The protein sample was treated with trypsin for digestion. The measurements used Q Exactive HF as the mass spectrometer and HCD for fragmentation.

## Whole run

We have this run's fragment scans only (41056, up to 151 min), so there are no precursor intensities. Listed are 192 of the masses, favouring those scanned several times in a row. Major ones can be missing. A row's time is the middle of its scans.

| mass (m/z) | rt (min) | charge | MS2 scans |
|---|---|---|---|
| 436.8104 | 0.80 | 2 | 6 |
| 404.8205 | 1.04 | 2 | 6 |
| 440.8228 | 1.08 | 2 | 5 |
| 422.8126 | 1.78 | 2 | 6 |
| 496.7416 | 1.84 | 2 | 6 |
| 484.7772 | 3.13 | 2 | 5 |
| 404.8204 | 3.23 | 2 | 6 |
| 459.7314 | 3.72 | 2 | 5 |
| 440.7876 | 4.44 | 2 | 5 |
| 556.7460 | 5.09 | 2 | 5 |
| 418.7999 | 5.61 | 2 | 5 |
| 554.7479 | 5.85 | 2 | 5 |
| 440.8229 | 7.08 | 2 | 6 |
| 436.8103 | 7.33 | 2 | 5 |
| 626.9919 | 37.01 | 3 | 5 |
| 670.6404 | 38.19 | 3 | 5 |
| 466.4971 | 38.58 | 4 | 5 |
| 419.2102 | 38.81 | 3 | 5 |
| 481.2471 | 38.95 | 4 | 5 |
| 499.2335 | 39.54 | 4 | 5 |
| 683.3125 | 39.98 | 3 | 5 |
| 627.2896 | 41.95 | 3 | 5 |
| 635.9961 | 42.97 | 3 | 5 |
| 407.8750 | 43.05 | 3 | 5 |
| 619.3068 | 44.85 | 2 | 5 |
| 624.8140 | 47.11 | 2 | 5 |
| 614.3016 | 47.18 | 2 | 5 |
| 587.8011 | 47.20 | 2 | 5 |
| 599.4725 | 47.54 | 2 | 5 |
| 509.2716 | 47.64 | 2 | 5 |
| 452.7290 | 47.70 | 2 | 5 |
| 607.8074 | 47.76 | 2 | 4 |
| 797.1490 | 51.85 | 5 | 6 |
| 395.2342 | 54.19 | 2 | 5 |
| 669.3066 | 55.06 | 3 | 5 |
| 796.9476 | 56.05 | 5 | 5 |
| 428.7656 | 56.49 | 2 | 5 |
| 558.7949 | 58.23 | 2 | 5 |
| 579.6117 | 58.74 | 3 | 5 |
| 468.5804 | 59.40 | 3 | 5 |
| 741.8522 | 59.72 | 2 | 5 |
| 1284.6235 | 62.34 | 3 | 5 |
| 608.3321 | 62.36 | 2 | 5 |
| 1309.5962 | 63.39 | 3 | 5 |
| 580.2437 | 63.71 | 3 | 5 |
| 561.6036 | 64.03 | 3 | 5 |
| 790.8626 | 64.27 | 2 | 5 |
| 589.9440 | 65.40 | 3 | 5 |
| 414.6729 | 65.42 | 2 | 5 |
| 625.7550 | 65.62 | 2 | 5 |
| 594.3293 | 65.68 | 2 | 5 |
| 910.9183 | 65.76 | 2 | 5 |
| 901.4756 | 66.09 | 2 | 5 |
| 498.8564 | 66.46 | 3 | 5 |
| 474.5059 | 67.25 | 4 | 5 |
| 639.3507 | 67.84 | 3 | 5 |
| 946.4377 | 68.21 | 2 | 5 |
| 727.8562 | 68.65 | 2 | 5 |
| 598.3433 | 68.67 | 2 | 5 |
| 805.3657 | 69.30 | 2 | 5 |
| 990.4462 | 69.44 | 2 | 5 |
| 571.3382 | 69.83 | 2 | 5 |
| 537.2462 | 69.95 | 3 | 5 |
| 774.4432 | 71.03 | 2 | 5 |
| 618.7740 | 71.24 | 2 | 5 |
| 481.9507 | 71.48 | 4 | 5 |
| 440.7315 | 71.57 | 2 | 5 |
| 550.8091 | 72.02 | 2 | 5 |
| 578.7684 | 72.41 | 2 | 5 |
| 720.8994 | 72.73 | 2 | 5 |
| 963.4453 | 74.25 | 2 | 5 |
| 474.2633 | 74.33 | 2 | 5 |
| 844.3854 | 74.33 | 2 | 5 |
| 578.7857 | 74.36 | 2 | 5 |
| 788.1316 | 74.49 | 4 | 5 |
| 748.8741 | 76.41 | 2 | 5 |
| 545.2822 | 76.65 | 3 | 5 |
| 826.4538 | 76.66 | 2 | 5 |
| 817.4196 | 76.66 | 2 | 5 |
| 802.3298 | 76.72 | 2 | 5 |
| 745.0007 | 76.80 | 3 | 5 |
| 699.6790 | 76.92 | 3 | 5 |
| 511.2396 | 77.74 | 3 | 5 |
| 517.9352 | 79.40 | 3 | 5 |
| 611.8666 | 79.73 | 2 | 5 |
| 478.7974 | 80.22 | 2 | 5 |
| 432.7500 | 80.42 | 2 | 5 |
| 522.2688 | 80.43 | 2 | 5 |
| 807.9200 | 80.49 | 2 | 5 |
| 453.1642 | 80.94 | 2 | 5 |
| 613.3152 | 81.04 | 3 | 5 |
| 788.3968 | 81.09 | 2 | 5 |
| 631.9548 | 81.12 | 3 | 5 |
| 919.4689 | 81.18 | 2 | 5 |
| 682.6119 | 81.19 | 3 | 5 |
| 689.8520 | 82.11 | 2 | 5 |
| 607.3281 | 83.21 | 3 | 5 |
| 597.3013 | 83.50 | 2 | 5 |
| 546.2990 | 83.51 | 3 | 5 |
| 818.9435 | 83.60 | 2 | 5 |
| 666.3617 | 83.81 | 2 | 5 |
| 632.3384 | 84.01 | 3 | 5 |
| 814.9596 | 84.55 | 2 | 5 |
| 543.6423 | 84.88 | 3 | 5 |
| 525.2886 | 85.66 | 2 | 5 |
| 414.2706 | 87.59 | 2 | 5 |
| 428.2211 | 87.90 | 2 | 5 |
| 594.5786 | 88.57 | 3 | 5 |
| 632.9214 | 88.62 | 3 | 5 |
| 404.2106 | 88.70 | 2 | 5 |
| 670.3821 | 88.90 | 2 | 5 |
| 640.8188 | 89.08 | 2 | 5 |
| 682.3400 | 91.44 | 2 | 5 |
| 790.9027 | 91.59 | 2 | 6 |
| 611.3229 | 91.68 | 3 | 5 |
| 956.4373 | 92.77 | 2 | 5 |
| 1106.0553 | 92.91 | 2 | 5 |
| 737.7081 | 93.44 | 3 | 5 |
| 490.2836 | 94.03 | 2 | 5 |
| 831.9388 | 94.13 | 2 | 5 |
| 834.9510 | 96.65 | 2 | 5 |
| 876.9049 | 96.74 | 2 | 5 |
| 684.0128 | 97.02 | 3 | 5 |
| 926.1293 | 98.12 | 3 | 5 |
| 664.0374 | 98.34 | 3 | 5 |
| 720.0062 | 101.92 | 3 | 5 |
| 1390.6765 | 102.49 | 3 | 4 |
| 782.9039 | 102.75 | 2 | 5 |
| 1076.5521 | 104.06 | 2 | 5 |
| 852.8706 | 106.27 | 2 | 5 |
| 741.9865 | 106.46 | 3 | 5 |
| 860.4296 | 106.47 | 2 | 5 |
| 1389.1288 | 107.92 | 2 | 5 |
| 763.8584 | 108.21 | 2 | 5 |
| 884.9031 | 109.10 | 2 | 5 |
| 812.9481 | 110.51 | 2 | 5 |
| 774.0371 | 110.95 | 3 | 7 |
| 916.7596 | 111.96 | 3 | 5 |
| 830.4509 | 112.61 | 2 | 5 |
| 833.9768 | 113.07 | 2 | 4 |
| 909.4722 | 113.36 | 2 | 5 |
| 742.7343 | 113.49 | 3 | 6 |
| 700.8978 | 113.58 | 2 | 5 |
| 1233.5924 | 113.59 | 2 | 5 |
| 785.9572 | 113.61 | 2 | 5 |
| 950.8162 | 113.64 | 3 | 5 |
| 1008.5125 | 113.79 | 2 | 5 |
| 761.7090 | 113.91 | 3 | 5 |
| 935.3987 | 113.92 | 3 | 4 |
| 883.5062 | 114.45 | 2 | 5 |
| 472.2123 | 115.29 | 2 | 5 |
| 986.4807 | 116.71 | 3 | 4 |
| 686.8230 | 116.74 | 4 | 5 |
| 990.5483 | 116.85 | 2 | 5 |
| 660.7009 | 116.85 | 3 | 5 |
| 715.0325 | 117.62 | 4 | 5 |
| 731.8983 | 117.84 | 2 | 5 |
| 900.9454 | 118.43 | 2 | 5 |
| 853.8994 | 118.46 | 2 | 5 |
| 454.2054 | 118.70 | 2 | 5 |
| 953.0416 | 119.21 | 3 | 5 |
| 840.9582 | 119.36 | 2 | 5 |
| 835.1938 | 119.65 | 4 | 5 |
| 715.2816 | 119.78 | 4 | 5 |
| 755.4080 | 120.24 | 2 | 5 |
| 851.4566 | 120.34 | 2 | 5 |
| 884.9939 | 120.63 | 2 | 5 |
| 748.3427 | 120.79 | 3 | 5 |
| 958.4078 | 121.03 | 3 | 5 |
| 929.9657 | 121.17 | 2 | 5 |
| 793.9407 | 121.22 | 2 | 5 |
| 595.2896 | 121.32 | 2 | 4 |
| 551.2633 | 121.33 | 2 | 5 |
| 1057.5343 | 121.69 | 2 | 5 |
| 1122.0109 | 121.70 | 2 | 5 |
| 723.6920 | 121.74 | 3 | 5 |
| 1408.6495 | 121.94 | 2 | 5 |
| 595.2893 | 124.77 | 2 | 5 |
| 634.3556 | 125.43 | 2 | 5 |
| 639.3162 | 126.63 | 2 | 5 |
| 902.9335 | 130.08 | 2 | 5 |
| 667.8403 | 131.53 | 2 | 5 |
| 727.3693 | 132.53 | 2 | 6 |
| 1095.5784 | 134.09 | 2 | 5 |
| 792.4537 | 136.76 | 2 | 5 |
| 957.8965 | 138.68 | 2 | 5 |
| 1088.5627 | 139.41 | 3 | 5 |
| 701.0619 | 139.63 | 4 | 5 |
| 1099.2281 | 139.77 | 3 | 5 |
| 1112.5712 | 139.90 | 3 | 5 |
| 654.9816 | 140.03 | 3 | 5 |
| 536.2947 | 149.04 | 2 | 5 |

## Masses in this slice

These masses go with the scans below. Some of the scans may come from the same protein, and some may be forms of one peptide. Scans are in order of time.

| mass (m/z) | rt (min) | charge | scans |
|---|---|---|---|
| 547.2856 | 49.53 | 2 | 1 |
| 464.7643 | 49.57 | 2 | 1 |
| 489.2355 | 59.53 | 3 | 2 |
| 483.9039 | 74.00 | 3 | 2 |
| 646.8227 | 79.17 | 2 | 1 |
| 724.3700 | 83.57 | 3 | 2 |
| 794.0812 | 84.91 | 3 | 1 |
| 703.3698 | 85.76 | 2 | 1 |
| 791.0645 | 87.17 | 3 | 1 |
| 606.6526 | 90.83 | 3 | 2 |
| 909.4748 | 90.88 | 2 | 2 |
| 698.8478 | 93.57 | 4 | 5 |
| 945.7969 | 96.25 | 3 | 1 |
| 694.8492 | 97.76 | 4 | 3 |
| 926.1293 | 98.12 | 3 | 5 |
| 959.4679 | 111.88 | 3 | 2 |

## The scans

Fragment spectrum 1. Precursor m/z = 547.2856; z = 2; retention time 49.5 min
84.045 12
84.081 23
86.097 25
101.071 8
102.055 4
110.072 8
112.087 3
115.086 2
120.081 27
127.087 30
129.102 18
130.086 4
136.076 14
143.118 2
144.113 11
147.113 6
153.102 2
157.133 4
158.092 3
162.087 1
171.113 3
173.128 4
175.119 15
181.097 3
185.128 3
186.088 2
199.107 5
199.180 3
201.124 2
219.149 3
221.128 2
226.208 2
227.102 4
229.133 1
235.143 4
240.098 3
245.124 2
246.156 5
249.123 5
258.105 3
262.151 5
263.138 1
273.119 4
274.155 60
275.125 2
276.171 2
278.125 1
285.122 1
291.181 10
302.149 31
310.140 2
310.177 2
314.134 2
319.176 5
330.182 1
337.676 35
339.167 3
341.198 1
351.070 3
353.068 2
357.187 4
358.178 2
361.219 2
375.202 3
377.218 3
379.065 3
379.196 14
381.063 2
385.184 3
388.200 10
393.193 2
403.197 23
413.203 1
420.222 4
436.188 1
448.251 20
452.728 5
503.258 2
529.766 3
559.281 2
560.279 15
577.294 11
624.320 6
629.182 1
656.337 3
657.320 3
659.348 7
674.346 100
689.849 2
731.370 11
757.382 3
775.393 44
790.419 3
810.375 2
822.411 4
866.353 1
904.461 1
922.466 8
Call: K[+43.0058]FTPESVSR
Confidence: 90%
Alternatives: nothing close
Annotation:
mz,ion
84.05,E-H2O immonium
102.06,E immonium
112.09,R-NH3 immonium
120.08,F immonium
144.11,a1
158.09,y1-NH3
171.11,int. TP-CO
175.12,y1
181.10,int. TP-H2O
199.11,int. TP
221.13,int. FT-CO
227.10,int. PE
245.12,y2-NH3
249.12,int. FT
262.15,y2
291.18,a2
302.15,b2-NH3
314.13,int. PES
319.18,b2
337.68,y6 2+
358.18,b6-H2O 2+
361.22,y3
379.20,y7-H2O 2+
388.20,y7 2+
403.20,b3-NH3
413.20,int. PESV
420.22,b3
448.25,y4
452.73,y8-H2O 2+
559.28,y5-H2O
577.29,y5
656.34,y6-H2O
657.32,y6-NH3
674.35,y6
757.38,y7-H2O
775.39,y7
922.47,y8

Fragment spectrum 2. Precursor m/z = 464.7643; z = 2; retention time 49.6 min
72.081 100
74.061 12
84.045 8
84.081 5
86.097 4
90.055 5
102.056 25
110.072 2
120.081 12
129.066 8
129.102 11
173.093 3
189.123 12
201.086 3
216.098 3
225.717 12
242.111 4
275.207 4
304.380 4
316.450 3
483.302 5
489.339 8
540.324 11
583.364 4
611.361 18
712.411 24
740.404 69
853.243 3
Call: RNLVGAEVA
Confidence: 99%
Alternatives: nothing close
Annotation:
mz,ion
72.08,V immonium
84.05,E-H2O immonium
86.10,L/I immonium
90.06,y1
102.06,E immonium
129.07,int. GA
173.09,int. AE-CO
189.12,y2
201.09,int. AE
483.30,b4
540.32,b5
583.36,a6
611.36,b6
712.41,a7
740.40,b7

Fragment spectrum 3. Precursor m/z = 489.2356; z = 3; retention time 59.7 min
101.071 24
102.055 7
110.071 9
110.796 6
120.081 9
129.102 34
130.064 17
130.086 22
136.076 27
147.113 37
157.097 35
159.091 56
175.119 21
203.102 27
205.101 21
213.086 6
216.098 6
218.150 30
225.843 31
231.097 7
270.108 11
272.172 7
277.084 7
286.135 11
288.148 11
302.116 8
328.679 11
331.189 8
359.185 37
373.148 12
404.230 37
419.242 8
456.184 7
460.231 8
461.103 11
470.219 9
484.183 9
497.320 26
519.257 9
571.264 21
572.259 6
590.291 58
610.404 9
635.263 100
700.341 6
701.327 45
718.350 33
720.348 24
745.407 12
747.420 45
Call: RMAEM[+15.9949]IQADWAK
Confidence: 98%
Alternatives: nothing close
Annotation:
mz,ion
101.07,Q immonium
102.06,E immonium
129.10,y1-H2O
130.09,y1-NH3
147.11,y1
159.09,W immonium
218.15,y2
277.08,int. EM[+15.9949]
288.15,b2
302.12,int. DW
331.19,a3
359.19,b3
373.15,int. ADW
404.23,y3
470.22,b4-H2O
519.26,y4
571.26,b5-CH4SO
590.29,y5
635.26,b5
700.34,y6-H2O
701.33,y6-NH3
718.35,y6

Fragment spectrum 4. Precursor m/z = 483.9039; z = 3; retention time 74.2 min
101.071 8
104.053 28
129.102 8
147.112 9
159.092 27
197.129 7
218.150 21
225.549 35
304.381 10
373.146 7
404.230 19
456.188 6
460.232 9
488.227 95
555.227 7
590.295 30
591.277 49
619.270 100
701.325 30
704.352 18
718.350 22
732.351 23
Against scan 3, this peptide measures about 16.00 Da lighter. Shared peaks include scan 3's y1, y2, y3, y5 and y6. Shifted by that mass: scan 3's b5 to 619.27.
Call: RMAEMIQADWAK
Confidence: 99%
Alternatives: nothing close
Annotation:
mz,ion
101.07,Q immonium
104.05,M immonium
129.10,y1-H2O
147.11,y1
159.09,W immonium
218.15,y2
404.23,y3
460.23,a4
488.23,b4
590.30,y5
591.28,a5
619.27,b5
701.33,y6-NH3
718.35,y6
732.35,b6

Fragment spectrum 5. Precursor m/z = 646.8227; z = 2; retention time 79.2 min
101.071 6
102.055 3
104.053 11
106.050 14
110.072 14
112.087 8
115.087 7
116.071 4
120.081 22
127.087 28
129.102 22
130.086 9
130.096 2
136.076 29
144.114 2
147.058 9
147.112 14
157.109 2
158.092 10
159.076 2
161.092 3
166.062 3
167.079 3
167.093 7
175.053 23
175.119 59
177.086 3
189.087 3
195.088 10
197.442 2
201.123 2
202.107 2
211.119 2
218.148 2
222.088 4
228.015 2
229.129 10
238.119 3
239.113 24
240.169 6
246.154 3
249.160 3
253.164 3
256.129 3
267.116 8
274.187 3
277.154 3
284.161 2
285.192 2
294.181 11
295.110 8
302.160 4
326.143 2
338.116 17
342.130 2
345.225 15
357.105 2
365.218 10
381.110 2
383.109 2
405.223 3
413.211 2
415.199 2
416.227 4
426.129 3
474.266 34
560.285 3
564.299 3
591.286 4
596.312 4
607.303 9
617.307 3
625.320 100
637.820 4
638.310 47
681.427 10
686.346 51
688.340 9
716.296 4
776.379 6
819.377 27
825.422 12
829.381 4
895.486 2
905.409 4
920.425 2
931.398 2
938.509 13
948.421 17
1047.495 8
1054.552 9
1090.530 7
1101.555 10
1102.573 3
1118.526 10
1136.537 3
Call: [+43.0058]-MYLRPDEVAR
Confidence: 90%
Alternatives: nothing close
Annotation:
mz,ion
102.06,E immonium
104.05,M immonium
112.09,R-NH3 immonium
136.08,Y immonium
147.06,a1
157.11,y1-H2O
158.09,y1-NH3
175.05,b1
175.12,y1
229.13,y2-NH3
246.15,y2
249.16,int. YL-CO
277.15,int. YL
338.12,b2
342.13,int. PDE
345.23,y3
413.21,y7-NH3 2+
474.27,y4
607.30,b4
637.82,parent-H2O 2+
638.31,parent-NH3 2+
686.35,y6
819.38,b6
825.42,y7-NH3
920.43,a7
931.40,b7-NH3
938.51,y8-NH3
948.42,b7
1047.50,b8
1090.53,a9
1101.56,y9-NH3
1118.53,b9

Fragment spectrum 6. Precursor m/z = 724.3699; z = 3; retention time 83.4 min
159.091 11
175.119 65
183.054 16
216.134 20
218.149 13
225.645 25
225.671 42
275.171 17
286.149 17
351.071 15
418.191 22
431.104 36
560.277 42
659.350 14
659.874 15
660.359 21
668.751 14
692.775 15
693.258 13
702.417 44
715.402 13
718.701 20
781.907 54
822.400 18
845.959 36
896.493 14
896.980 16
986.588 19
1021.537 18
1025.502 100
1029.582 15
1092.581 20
Call: ESYTKEDLLASGRGELFGAK
Confidence: 90%
Alternatives: nothing close
Annotation:
mz,ion
218.15,y2
275.17,y3
659.87,y13 2+
718.70,parent-NH3 3+
781.91,y15 2+
845.96,y16 2+
896.49,y17 2+
1021.54,y10
1092.58,y11

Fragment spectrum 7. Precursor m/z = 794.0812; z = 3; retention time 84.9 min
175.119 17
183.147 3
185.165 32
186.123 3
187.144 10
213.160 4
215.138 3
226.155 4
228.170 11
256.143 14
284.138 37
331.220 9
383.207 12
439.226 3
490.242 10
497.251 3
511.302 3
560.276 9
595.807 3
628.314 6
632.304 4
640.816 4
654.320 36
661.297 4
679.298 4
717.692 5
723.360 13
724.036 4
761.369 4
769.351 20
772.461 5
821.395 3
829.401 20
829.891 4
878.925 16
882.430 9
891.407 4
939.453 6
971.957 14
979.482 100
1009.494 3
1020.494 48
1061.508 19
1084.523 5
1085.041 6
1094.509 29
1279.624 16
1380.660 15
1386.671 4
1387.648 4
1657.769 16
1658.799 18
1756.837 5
Call: LVKPWVGGYTGKDPMDNIYVK
Confidence: 99%
Alternatives: nothing close
Annotation:
mz,ion
185.17,a2
186.12,int. GK
213.16,b2
226.16,int. KP
228.17,y2-H2O
256.14,int. PW-CO
284.14,int. PW
383.21,int. PWV
490.24,y8 2+
723.36,y19 3+
829.40,y15 2+
878.93,y16 2+
882.43,y7
971.96,y17 2+
979.48,y8
1020.49,y18 2+
1084.52,y19 2+
1094.51,y9
1279.62,y11
1380.66,y12
1657.77,y15
1756.84,y16

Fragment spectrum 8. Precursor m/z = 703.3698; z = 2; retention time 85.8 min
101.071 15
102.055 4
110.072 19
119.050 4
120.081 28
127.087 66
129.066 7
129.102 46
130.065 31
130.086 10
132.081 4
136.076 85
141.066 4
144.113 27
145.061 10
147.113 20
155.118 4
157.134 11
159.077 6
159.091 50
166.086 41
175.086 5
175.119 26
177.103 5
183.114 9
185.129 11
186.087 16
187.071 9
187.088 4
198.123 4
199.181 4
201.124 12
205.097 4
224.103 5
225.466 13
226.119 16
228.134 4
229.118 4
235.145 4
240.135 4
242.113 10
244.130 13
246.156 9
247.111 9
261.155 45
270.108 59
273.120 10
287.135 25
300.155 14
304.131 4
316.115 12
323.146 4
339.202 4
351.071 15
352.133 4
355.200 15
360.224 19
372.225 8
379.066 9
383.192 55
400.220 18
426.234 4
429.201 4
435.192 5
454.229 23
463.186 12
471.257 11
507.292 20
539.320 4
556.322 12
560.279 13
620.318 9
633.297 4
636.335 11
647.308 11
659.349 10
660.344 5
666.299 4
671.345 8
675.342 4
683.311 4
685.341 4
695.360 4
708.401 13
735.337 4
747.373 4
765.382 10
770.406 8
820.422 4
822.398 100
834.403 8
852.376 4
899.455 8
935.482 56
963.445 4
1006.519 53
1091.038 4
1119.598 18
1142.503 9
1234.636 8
Call: K[+43.0058]DIALGEEFVNK
Confidence: 90%
Alternatives: nothing close
Annotation:
mz,ion
102.06,E immonium
120.08,F immonium
129.10,y1-H2O
130.09,y1-NH3
144.11,a1
147.11,y1
157.13,int. IA-CO
159.08,int. GE-CO
185.13,int. IA
187.07,int. GE
201.12,int. DI-CO
229.12,int. DI
244.13,y2-NH3
261.16,y2
270.11,b2-NH3
287.14,b2
300.16,int. DIA
316.12,int. GEE
360.22,y3
372.23,a3
383.19,y6 2+
400.22,b3
429.20,int. LGEE
454.23,b4-NH3
463.19,int. GEEF
471.26,b4
507.29,y4
636.34,y5
747.37,y6-H2O
765.38,y6
770.41,b7
822.40,y7
899.46,b8
935.48,y8
1006.52,y9
1119.60,y10
1234.64,y11

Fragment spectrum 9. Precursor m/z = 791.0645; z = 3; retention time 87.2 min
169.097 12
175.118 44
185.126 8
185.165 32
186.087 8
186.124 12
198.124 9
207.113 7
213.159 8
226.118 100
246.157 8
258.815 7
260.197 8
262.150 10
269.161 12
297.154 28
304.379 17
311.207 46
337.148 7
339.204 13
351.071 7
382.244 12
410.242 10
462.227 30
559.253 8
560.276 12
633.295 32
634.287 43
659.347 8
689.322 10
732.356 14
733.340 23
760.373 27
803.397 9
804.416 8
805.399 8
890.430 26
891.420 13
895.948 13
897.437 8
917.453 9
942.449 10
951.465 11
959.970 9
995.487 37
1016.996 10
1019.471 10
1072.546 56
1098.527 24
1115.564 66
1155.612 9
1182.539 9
Call: GPAIAQAFDAEGKPSK[+43.0058]AAEGWAR
Confidence: 30%
Alternatives: GPAIAQAFDAEGK[+43.0058]PSKAAEGWAR, probability 5%
These differ only in where the modification sits.
Annotation (first sequence):
mz,ion
175.12,y1
198.12,a3
226.12,b3
246.16,y2
311.21,a4
339.20,b4
382.24,a5
410.24,b5
760.37,y7
917.45,y17 2+
1017.00,y19 2+
1098.53,y10-NH3
1115.56,y10

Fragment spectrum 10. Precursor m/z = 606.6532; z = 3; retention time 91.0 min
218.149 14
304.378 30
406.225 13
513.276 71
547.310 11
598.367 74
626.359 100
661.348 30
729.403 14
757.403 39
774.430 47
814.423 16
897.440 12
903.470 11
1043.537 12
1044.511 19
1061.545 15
Call: RGELGIMGTELNSELAK
Confidence: 99%
Alternatives: nothing close
Annotation:
mz,ion
218.15,y2
513.28,b5
547.31,y5
598.37,a6
626.36,b6
661.35,y6
729.40,a7
757.40,b7
774.43,y7
814.42,b8
903.47,y8
1043.54,y10-H2O
1044.51,b10
1061.55,y10

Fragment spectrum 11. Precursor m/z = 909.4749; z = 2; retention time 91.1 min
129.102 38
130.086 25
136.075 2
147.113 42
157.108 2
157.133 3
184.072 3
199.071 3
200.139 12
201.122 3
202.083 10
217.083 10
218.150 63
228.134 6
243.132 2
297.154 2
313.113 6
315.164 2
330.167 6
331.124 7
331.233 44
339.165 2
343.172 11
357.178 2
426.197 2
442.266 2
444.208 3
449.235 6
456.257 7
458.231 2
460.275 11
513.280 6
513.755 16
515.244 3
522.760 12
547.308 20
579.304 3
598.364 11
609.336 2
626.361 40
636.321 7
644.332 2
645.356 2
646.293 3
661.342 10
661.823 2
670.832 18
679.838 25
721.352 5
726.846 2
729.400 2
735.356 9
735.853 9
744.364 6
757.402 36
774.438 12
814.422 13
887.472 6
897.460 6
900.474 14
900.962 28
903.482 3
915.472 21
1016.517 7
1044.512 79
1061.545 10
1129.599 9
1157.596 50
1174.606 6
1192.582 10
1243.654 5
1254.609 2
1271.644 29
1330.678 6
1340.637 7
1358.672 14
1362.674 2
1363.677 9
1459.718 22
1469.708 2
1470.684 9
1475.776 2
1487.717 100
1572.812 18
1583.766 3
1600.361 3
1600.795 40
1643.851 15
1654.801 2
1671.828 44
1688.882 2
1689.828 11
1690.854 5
The same neutral mass as scan 10, in a different charge state and at about the same time. Shared peaks include that scan's b7, b8, b10, y2, y5, y7, y8 and y10.
Call: RGELGIMGTELNSELAK
Confidence: 99%
Alternatives: nothing close
Annotation:
mz,ion
129.10,y1-H2O
130.09,y1-NH3
147.11,y1
184.07,int. NS-H2O
199.07,int. SE-H2O
200.14,y2-H2O
201.12,y2-NH3
202.08,int. NS
217.08,int. SE
218.15,y2
228.13,int. LN
243.13,int. EL
297.15,int. LNS-H2O
313.11,int. NSE-H2O
315.16,int. LNS
330.17,int. SEL
331.12,int. NSE
331.23,y3
339.17,int. ELN-H2O
343.17,b3
357.18,int. ELN
442.27,y4-H2O
444.21,int. ELNS
449.24,b9-H2O 2+
456.26,b4
460.28,y4
513.28,b5
513.76,b10-H2O 2+
522.76,b10 2+
547.31,y5
579.30,b11 2+
598.36,a6
609.34,b6-NH3
626.36,b6
636.32,b12 2+
670.83,b13-H2O 2+
679.84,b13 2+
735.36,b14-H2O 2+
735.85,b14-NH3 2+
744.36,b14 2+
757.40,b7
774.44,y7
814.42,b8
887.47,a9
897.46,b9-H2O
900.47,parent-H2O 2+
900.96,parent-NH3 2+
903.48,y8
915.47,b9
1016.52,a10
1044.51,b10
1061.55,y10
1129.60,a11
1157.60,b11
1192.58,y11
1254.61,b12-NH3
1271.64,b12
1330.68,a13
1358.67,b13
1459.72,a14
1469.71,b14-H2O
1470.68,b14-NH3
1475.78,y14
1487.72,b14
1572.81,a15
1583.77,b15-NH3
1600.80,b15
1654.80,b16-NH3
1671.83,b16

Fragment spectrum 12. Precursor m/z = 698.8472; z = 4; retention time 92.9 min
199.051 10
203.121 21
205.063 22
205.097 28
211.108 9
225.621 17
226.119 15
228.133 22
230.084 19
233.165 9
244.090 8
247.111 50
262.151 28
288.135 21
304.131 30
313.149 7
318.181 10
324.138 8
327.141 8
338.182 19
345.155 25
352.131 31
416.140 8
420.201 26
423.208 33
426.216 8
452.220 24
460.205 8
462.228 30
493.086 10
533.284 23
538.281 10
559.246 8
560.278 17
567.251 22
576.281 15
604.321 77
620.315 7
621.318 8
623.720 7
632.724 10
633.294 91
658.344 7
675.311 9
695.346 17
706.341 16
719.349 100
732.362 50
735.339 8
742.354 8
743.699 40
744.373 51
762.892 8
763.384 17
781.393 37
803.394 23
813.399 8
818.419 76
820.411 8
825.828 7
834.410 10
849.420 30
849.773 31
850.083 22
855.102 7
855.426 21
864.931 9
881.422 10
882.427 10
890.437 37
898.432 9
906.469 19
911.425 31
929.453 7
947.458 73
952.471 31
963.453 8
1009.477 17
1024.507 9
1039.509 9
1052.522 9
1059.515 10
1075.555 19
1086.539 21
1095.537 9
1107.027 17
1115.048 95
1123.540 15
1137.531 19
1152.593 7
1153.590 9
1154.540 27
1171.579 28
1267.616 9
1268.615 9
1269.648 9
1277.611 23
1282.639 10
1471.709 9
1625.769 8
Call: VM[+15.9949]GFIGGTSDRPAPISDKEVDAIMNR
Confidence: 99%
Alternatives: nothing close
Annotation:
mz,ion
205.06,int. M[+15.9949]G
205.10,int. GF
228.13,int. IGG
247.11,b2
304.13,b3
318.18,int. GFI
352.13,int. M[+15.9949]GF
420.20,y3
460.21,int. SDKE
533.28,y4
538.28,y9 2+
604.32,y5
719.35,y6
743.70,y21 3+
744.37,y13 2+
781.39,y22 3+
818.42,y7
849.42,y24 3+
898.43,y25 3+
906.47,y16 2+
929.45,y8-H2O
947.46,y8
1075.56,y9
1086.54,y20 2+
1115.05,y21 2+
1137.53,b11
1171.58,y22 2+
1277.61,y11

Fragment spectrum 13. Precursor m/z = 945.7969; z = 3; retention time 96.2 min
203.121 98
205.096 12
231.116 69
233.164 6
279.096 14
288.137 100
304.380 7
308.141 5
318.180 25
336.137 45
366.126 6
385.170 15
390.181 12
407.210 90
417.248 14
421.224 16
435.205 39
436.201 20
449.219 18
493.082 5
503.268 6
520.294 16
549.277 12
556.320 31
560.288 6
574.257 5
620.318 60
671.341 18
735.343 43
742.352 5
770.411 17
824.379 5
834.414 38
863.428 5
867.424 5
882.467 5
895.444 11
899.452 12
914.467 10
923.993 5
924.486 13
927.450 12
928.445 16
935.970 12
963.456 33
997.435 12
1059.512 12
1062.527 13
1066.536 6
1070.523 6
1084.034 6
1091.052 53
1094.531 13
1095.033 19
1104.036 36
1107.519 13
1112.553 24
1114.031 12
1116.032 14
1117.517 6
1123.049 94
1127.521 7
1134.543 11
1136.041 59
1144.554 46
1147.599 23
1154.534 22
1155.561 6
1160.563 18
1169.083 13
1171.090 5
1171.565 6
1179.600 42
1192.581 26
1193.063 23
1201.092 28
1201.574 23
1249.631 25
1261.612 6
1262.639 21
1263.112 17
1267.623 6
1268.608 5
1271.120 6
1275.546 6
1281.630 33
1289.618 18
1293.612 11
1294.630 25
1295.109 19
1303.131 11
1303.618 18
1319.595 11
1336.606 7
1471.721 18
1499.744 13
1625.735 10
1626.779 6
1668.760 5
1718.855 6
Call: VMGFIGGTSDRPAPISDK[+43.0058]EVDAIM[+15.9949]NR
Confidence: 90%
Alternatives: nothing close
Annotation:
mz,ion
203.12,a2
205.10,int. GF
231.12,b2
288.14,b3
318.18,int. GFI
336.14,int. MGF
407.21,a4
435.21,b4
436.20,y3
449.22,int. MGFI
549.28,y4
556.32,y5-CH4SO
620.32,y5
671.34,y6-CH4SO
735.34,y6
770.41,y7-CH4SO
834.41,y7
899.45,y8-CH4SO
927.45,y16-NH3 2+
928.45,b18-NH3 2+
935.97,y16 2+
963.46,y8
1084.03,y20-CH4SO 2+
1107.52,y20-NH3 2+
1112.55,y21-CH4SO 2+
1116.03,y20 2+
1117.52,y9-NH3
1134.54,y9
1136.04,y21-NH3 2+
1144.55,y21 2+
1169.08,y22-CH4SO 2+
1192.58,y22-NH3 2+
1201.09,y22 2+
1201.57,b12-NH3
1289.62,b13
1294.63,y24-NH3 2+
1303.13,y24 2+
1319.60,y11-NH3
1336.61,y11
1499.74,b15

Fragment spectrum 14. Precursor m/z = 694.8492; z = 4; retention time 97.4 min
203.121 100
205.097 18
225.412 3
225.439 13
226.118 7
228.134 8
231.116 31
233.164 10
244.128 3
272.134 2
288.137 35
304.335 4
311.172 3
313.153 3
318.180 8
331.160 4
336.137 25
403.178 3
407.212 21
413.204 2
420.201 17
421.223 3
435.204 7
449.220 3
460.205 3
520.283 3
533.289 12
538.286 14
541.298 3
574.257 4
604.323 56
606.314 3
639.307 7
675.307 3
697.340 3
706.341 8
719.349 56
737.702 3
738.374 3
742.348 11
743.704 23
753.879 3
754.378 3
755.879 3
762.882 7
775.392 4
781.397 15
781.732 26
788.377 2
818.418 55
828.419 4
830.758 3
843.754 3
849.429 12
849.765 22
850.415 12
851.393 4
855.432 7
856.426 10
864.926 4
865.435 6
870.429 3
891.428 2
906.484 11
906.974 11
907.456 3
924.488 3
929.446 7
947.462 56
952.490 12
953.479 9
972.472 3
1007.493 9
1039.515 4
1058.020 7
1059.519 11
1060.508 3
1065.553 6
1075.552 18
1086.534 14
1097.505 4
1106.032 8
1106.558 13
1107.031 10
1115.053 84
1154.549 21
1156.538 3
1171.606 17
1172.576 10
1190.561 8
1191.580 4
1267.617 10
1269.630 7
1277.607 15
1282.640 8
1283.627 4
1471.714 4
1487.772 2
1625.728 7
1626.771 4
Relative to scan 12, the neutral mass is about 15.99 Da lighter. Recurring here: scan 12's y9 2+, y11, y16 2+, y20 2+, y21 2+, y21 3+, y22 3+ and y24 3+. Moved by the same mass: scan 12's b2 to 231.12, b3 to 288.14.
Call: VMGFIGGTSDRPAPISDKEVDAIMNR
Confidence: 99%
Alternatives: nothing close
Annotation:
mz,ion
203.12,a2
205.10,int. GF
228.13,int. IGG
231.12,b2
244.13,int. DK
272.13,y2-NH3
288.14,b3
318.18,int. GFI
331.16,int. SDK
336.14,int. MGF
403.18,y3-NH3
407.21,a4
413.20,int. PISD
420.20,y3
435.20,b4
449.22,int. MGFI
460.21,int. SDKE
533.29,y4
538.29,y9 2+
541.30,int. PISDK
604.32,y5
639.31,y11 2+
719.35,y6
743.70,y21 3+
781.40,y22 3+
781.73,y22 3+ isotope
818.42,y7
828.42,y15 2+
849.43,y24 3+
849.77,y24 3+ isotope
850.42,b9
906.48,y16 2+
929.45,y8-H2O
947.46,y8
1007.49,y18 2+
1058.02,y19 2+
1075.55,y9
1086.53,y20 2+
1106.03,y21-H2O 2+
1106.56,y21-NH3 2+
1115.05,y21 2+
1171.61,y22 2+
1172.58,y10-H2O
1190.56,y10
1277.61,y11
1487.77,y13

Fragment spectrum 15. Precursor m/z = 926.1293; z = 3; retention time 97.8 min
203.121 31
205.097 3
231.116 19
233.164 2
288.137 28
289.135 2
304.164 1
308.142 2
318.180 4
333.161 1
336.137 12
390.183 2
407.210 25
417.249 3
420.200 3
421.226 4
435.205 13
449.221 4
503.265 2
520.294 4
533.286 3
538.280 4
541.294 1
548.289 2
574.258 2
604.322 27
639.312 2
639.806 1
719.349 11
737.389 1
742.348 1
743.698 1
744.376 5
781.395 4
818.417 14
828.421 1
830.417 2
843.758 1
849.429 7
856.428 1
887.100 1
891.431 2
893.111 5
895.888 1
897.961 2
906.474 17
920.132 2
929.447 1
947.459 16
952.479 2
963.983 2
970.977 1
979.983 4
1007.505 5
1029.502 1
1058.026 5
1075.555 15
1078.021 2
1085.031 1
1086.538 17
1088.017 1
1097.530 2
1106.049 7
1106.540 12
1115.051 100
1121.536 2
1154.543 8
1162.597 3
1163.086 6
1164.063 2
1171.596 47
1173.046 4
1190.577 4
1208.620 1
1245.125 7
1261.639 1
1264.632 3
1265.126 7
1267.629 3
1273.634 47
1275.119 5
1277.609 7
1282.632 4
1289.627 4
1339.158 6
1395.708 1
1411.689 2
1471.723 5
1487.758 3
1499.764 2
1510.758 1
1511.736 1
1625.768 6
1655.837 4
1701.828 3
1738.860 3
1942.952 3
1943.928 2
The same neutral mass as scan 14, at another charge and at about the same time. Shared peaks include scan 14's y15 2+, y16 2+, y18 2+, y19 2+, y20 2+, y21 2+, y22 2+ and y24 3+.
Call: VMGFIGGTSDRPAPISDKEVDAIMNR
Confidence: 99%
Alternatives: nothing close
Annotation:
mz,ion
203.12,a2
205.10,int. GF
231.12,b2
288.14,b3
318.18,int. GFI
336.14,int. MGF
407.21,a4
420.20,y3
435.21,b4
449.22,int. MGFI
520.29,a5
533.29,y4
538.28,y9 2+
541.29,int. PISDK
548.29,b5
604.32,y5
639.31,y11 2+
719.35,y6
744.38,y13 2+
818.42,y7
828.42,y15 2+
830.42,y23 3+
849.43,y24 3+
893.11,y25 3+
897.96,y16-NH3 2+
906.47,y16 2+
920.13,parent-H2O 3+
929.45,y8-H2O
947.46,y8
963.98,y17 2+
970.98,b19-H2O 2+
979.98,b19 2+
1007.51,y18 2+
1058.03,y19 2+
1075.56,y9
1078.02,b21-H2O 2+
1086.54,y20 2+
1106.05,y21-H2O 2+
1106.54,y21-NH3 2+
1115.05,y21 2+
1121.54,b11
1163.09,y22-NH3 2+
1171.60,y22 2+
1190.58,y10
1245.13,y23 2+
1261.64,a13
1264.63,y24-H2O 2+
1265.13,y24-NH3 2+
1273.63,y24 2+
1277.61,y11
1289.63,b13
1339.16,y25 2+
1487.76,y13
1499.76,b15
1655.84,y15
1701.83,b17

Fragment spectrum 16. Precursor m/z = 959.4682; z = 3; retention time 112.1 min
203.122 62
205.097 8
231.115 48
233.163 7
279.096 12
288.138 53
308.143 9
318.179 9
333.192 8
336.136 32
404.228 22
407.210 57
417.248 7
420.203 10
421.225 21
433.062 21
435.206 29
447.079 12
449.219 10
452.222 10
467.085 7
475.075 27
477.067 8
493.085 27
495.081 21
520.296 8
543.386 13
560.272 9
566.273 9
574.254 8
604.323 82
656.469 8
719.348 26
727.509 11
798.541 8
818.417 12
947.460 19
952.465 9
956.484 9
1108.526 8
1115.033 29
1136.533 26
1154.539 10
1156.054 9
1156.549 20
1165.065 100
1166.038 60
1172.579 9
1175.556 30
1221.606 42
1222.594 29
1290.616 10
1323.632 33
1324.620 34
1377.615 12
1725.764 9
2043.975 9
Compared with scan 14, the neutral mass is about 100.02 Da heavier. The peaks in common include scan 14's b2, b3, b4, y3, y5, y6, y7 and y8. Shifted by that mass, divided by the ion's charge: that scan's y9 to 1175.56, y11 to 1377.62, y16 2+ to 956.48, y20 2+ to 1136.53, y21 2+ to 1165.07.
Call: VMGFIGGTSDRPAPISDK[+100.0160]EVDAIMNR
Confidence: 90%
Alternatives: nothing close
Annotation:
mz,ion
203.12,a2
205.10,int. GF
231.12,b2
288.14,b3
318.18,int. GFI
336.14,int. MGF
407.21,a4
420.20,y3
435.21,b4
449.22,int. MGFI
604.32,y5
719.35,y6
818.42,y7
947.46,y8
956.48,y16 2+
1136.53,y20 2+
1156.05,y21-H2O 2+
1156.55,y21-NH3 2+
1165.07,y21 2+
1172.58,b22 2+
1175.56,y9
1221.61,y22 2+
1290.62,y10
1323.63,y24 2+
1377.62,y11

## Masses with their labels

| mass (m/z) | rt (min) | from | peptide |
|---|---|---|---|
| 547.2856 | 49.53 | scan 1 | K[+43.0058]FTPESVSR |
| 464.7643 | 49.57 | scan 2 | RNLVGAEVA |
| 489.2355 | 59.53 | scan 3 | RMAEM[+15.9949]IQADWAK |
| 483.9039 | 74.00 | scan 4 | RMAEMIQADWAK |
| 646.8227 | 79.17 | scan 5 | [+43.0058]-MYLRPDEVAR |
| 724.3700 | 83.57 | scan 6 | ESYTKEDLLASGRGELFGAK |
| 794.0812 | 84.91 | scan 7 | LVKPWVGGYTGKDPMDNIYVK |
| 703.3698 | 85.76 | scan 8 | K[+43.0058]DIALGEEFVNK |
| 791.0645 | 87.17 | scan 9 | GPAIAQAFDAEGKPSK[+43.0058]AAEGWAR (only a guess) |
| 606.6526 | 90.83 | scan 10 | RGELGIMGTELNSELAK |
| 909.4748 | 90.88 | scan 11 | RGELGIMGTELNSELAK |
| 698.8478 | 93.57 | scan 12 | VM[+15.9949]GFIGGTSDRPAPISDKEVDAIMNR |
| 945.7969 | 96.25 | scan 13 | VMGFIGGTSDRPAPISDK[+43.0058]EVDAIM[+15.9949]NR |
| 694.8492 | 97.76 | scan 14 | VMGFIGGTSDRPAPISDKEVDAIMNR |
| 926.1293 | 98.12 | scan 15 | VMGFIGGTSDRPAPISDKEVDAIMNR |
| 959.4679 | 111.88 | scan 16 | VMGFIGGTSDRPAPISDK[+100.0160]EVDAIMNR |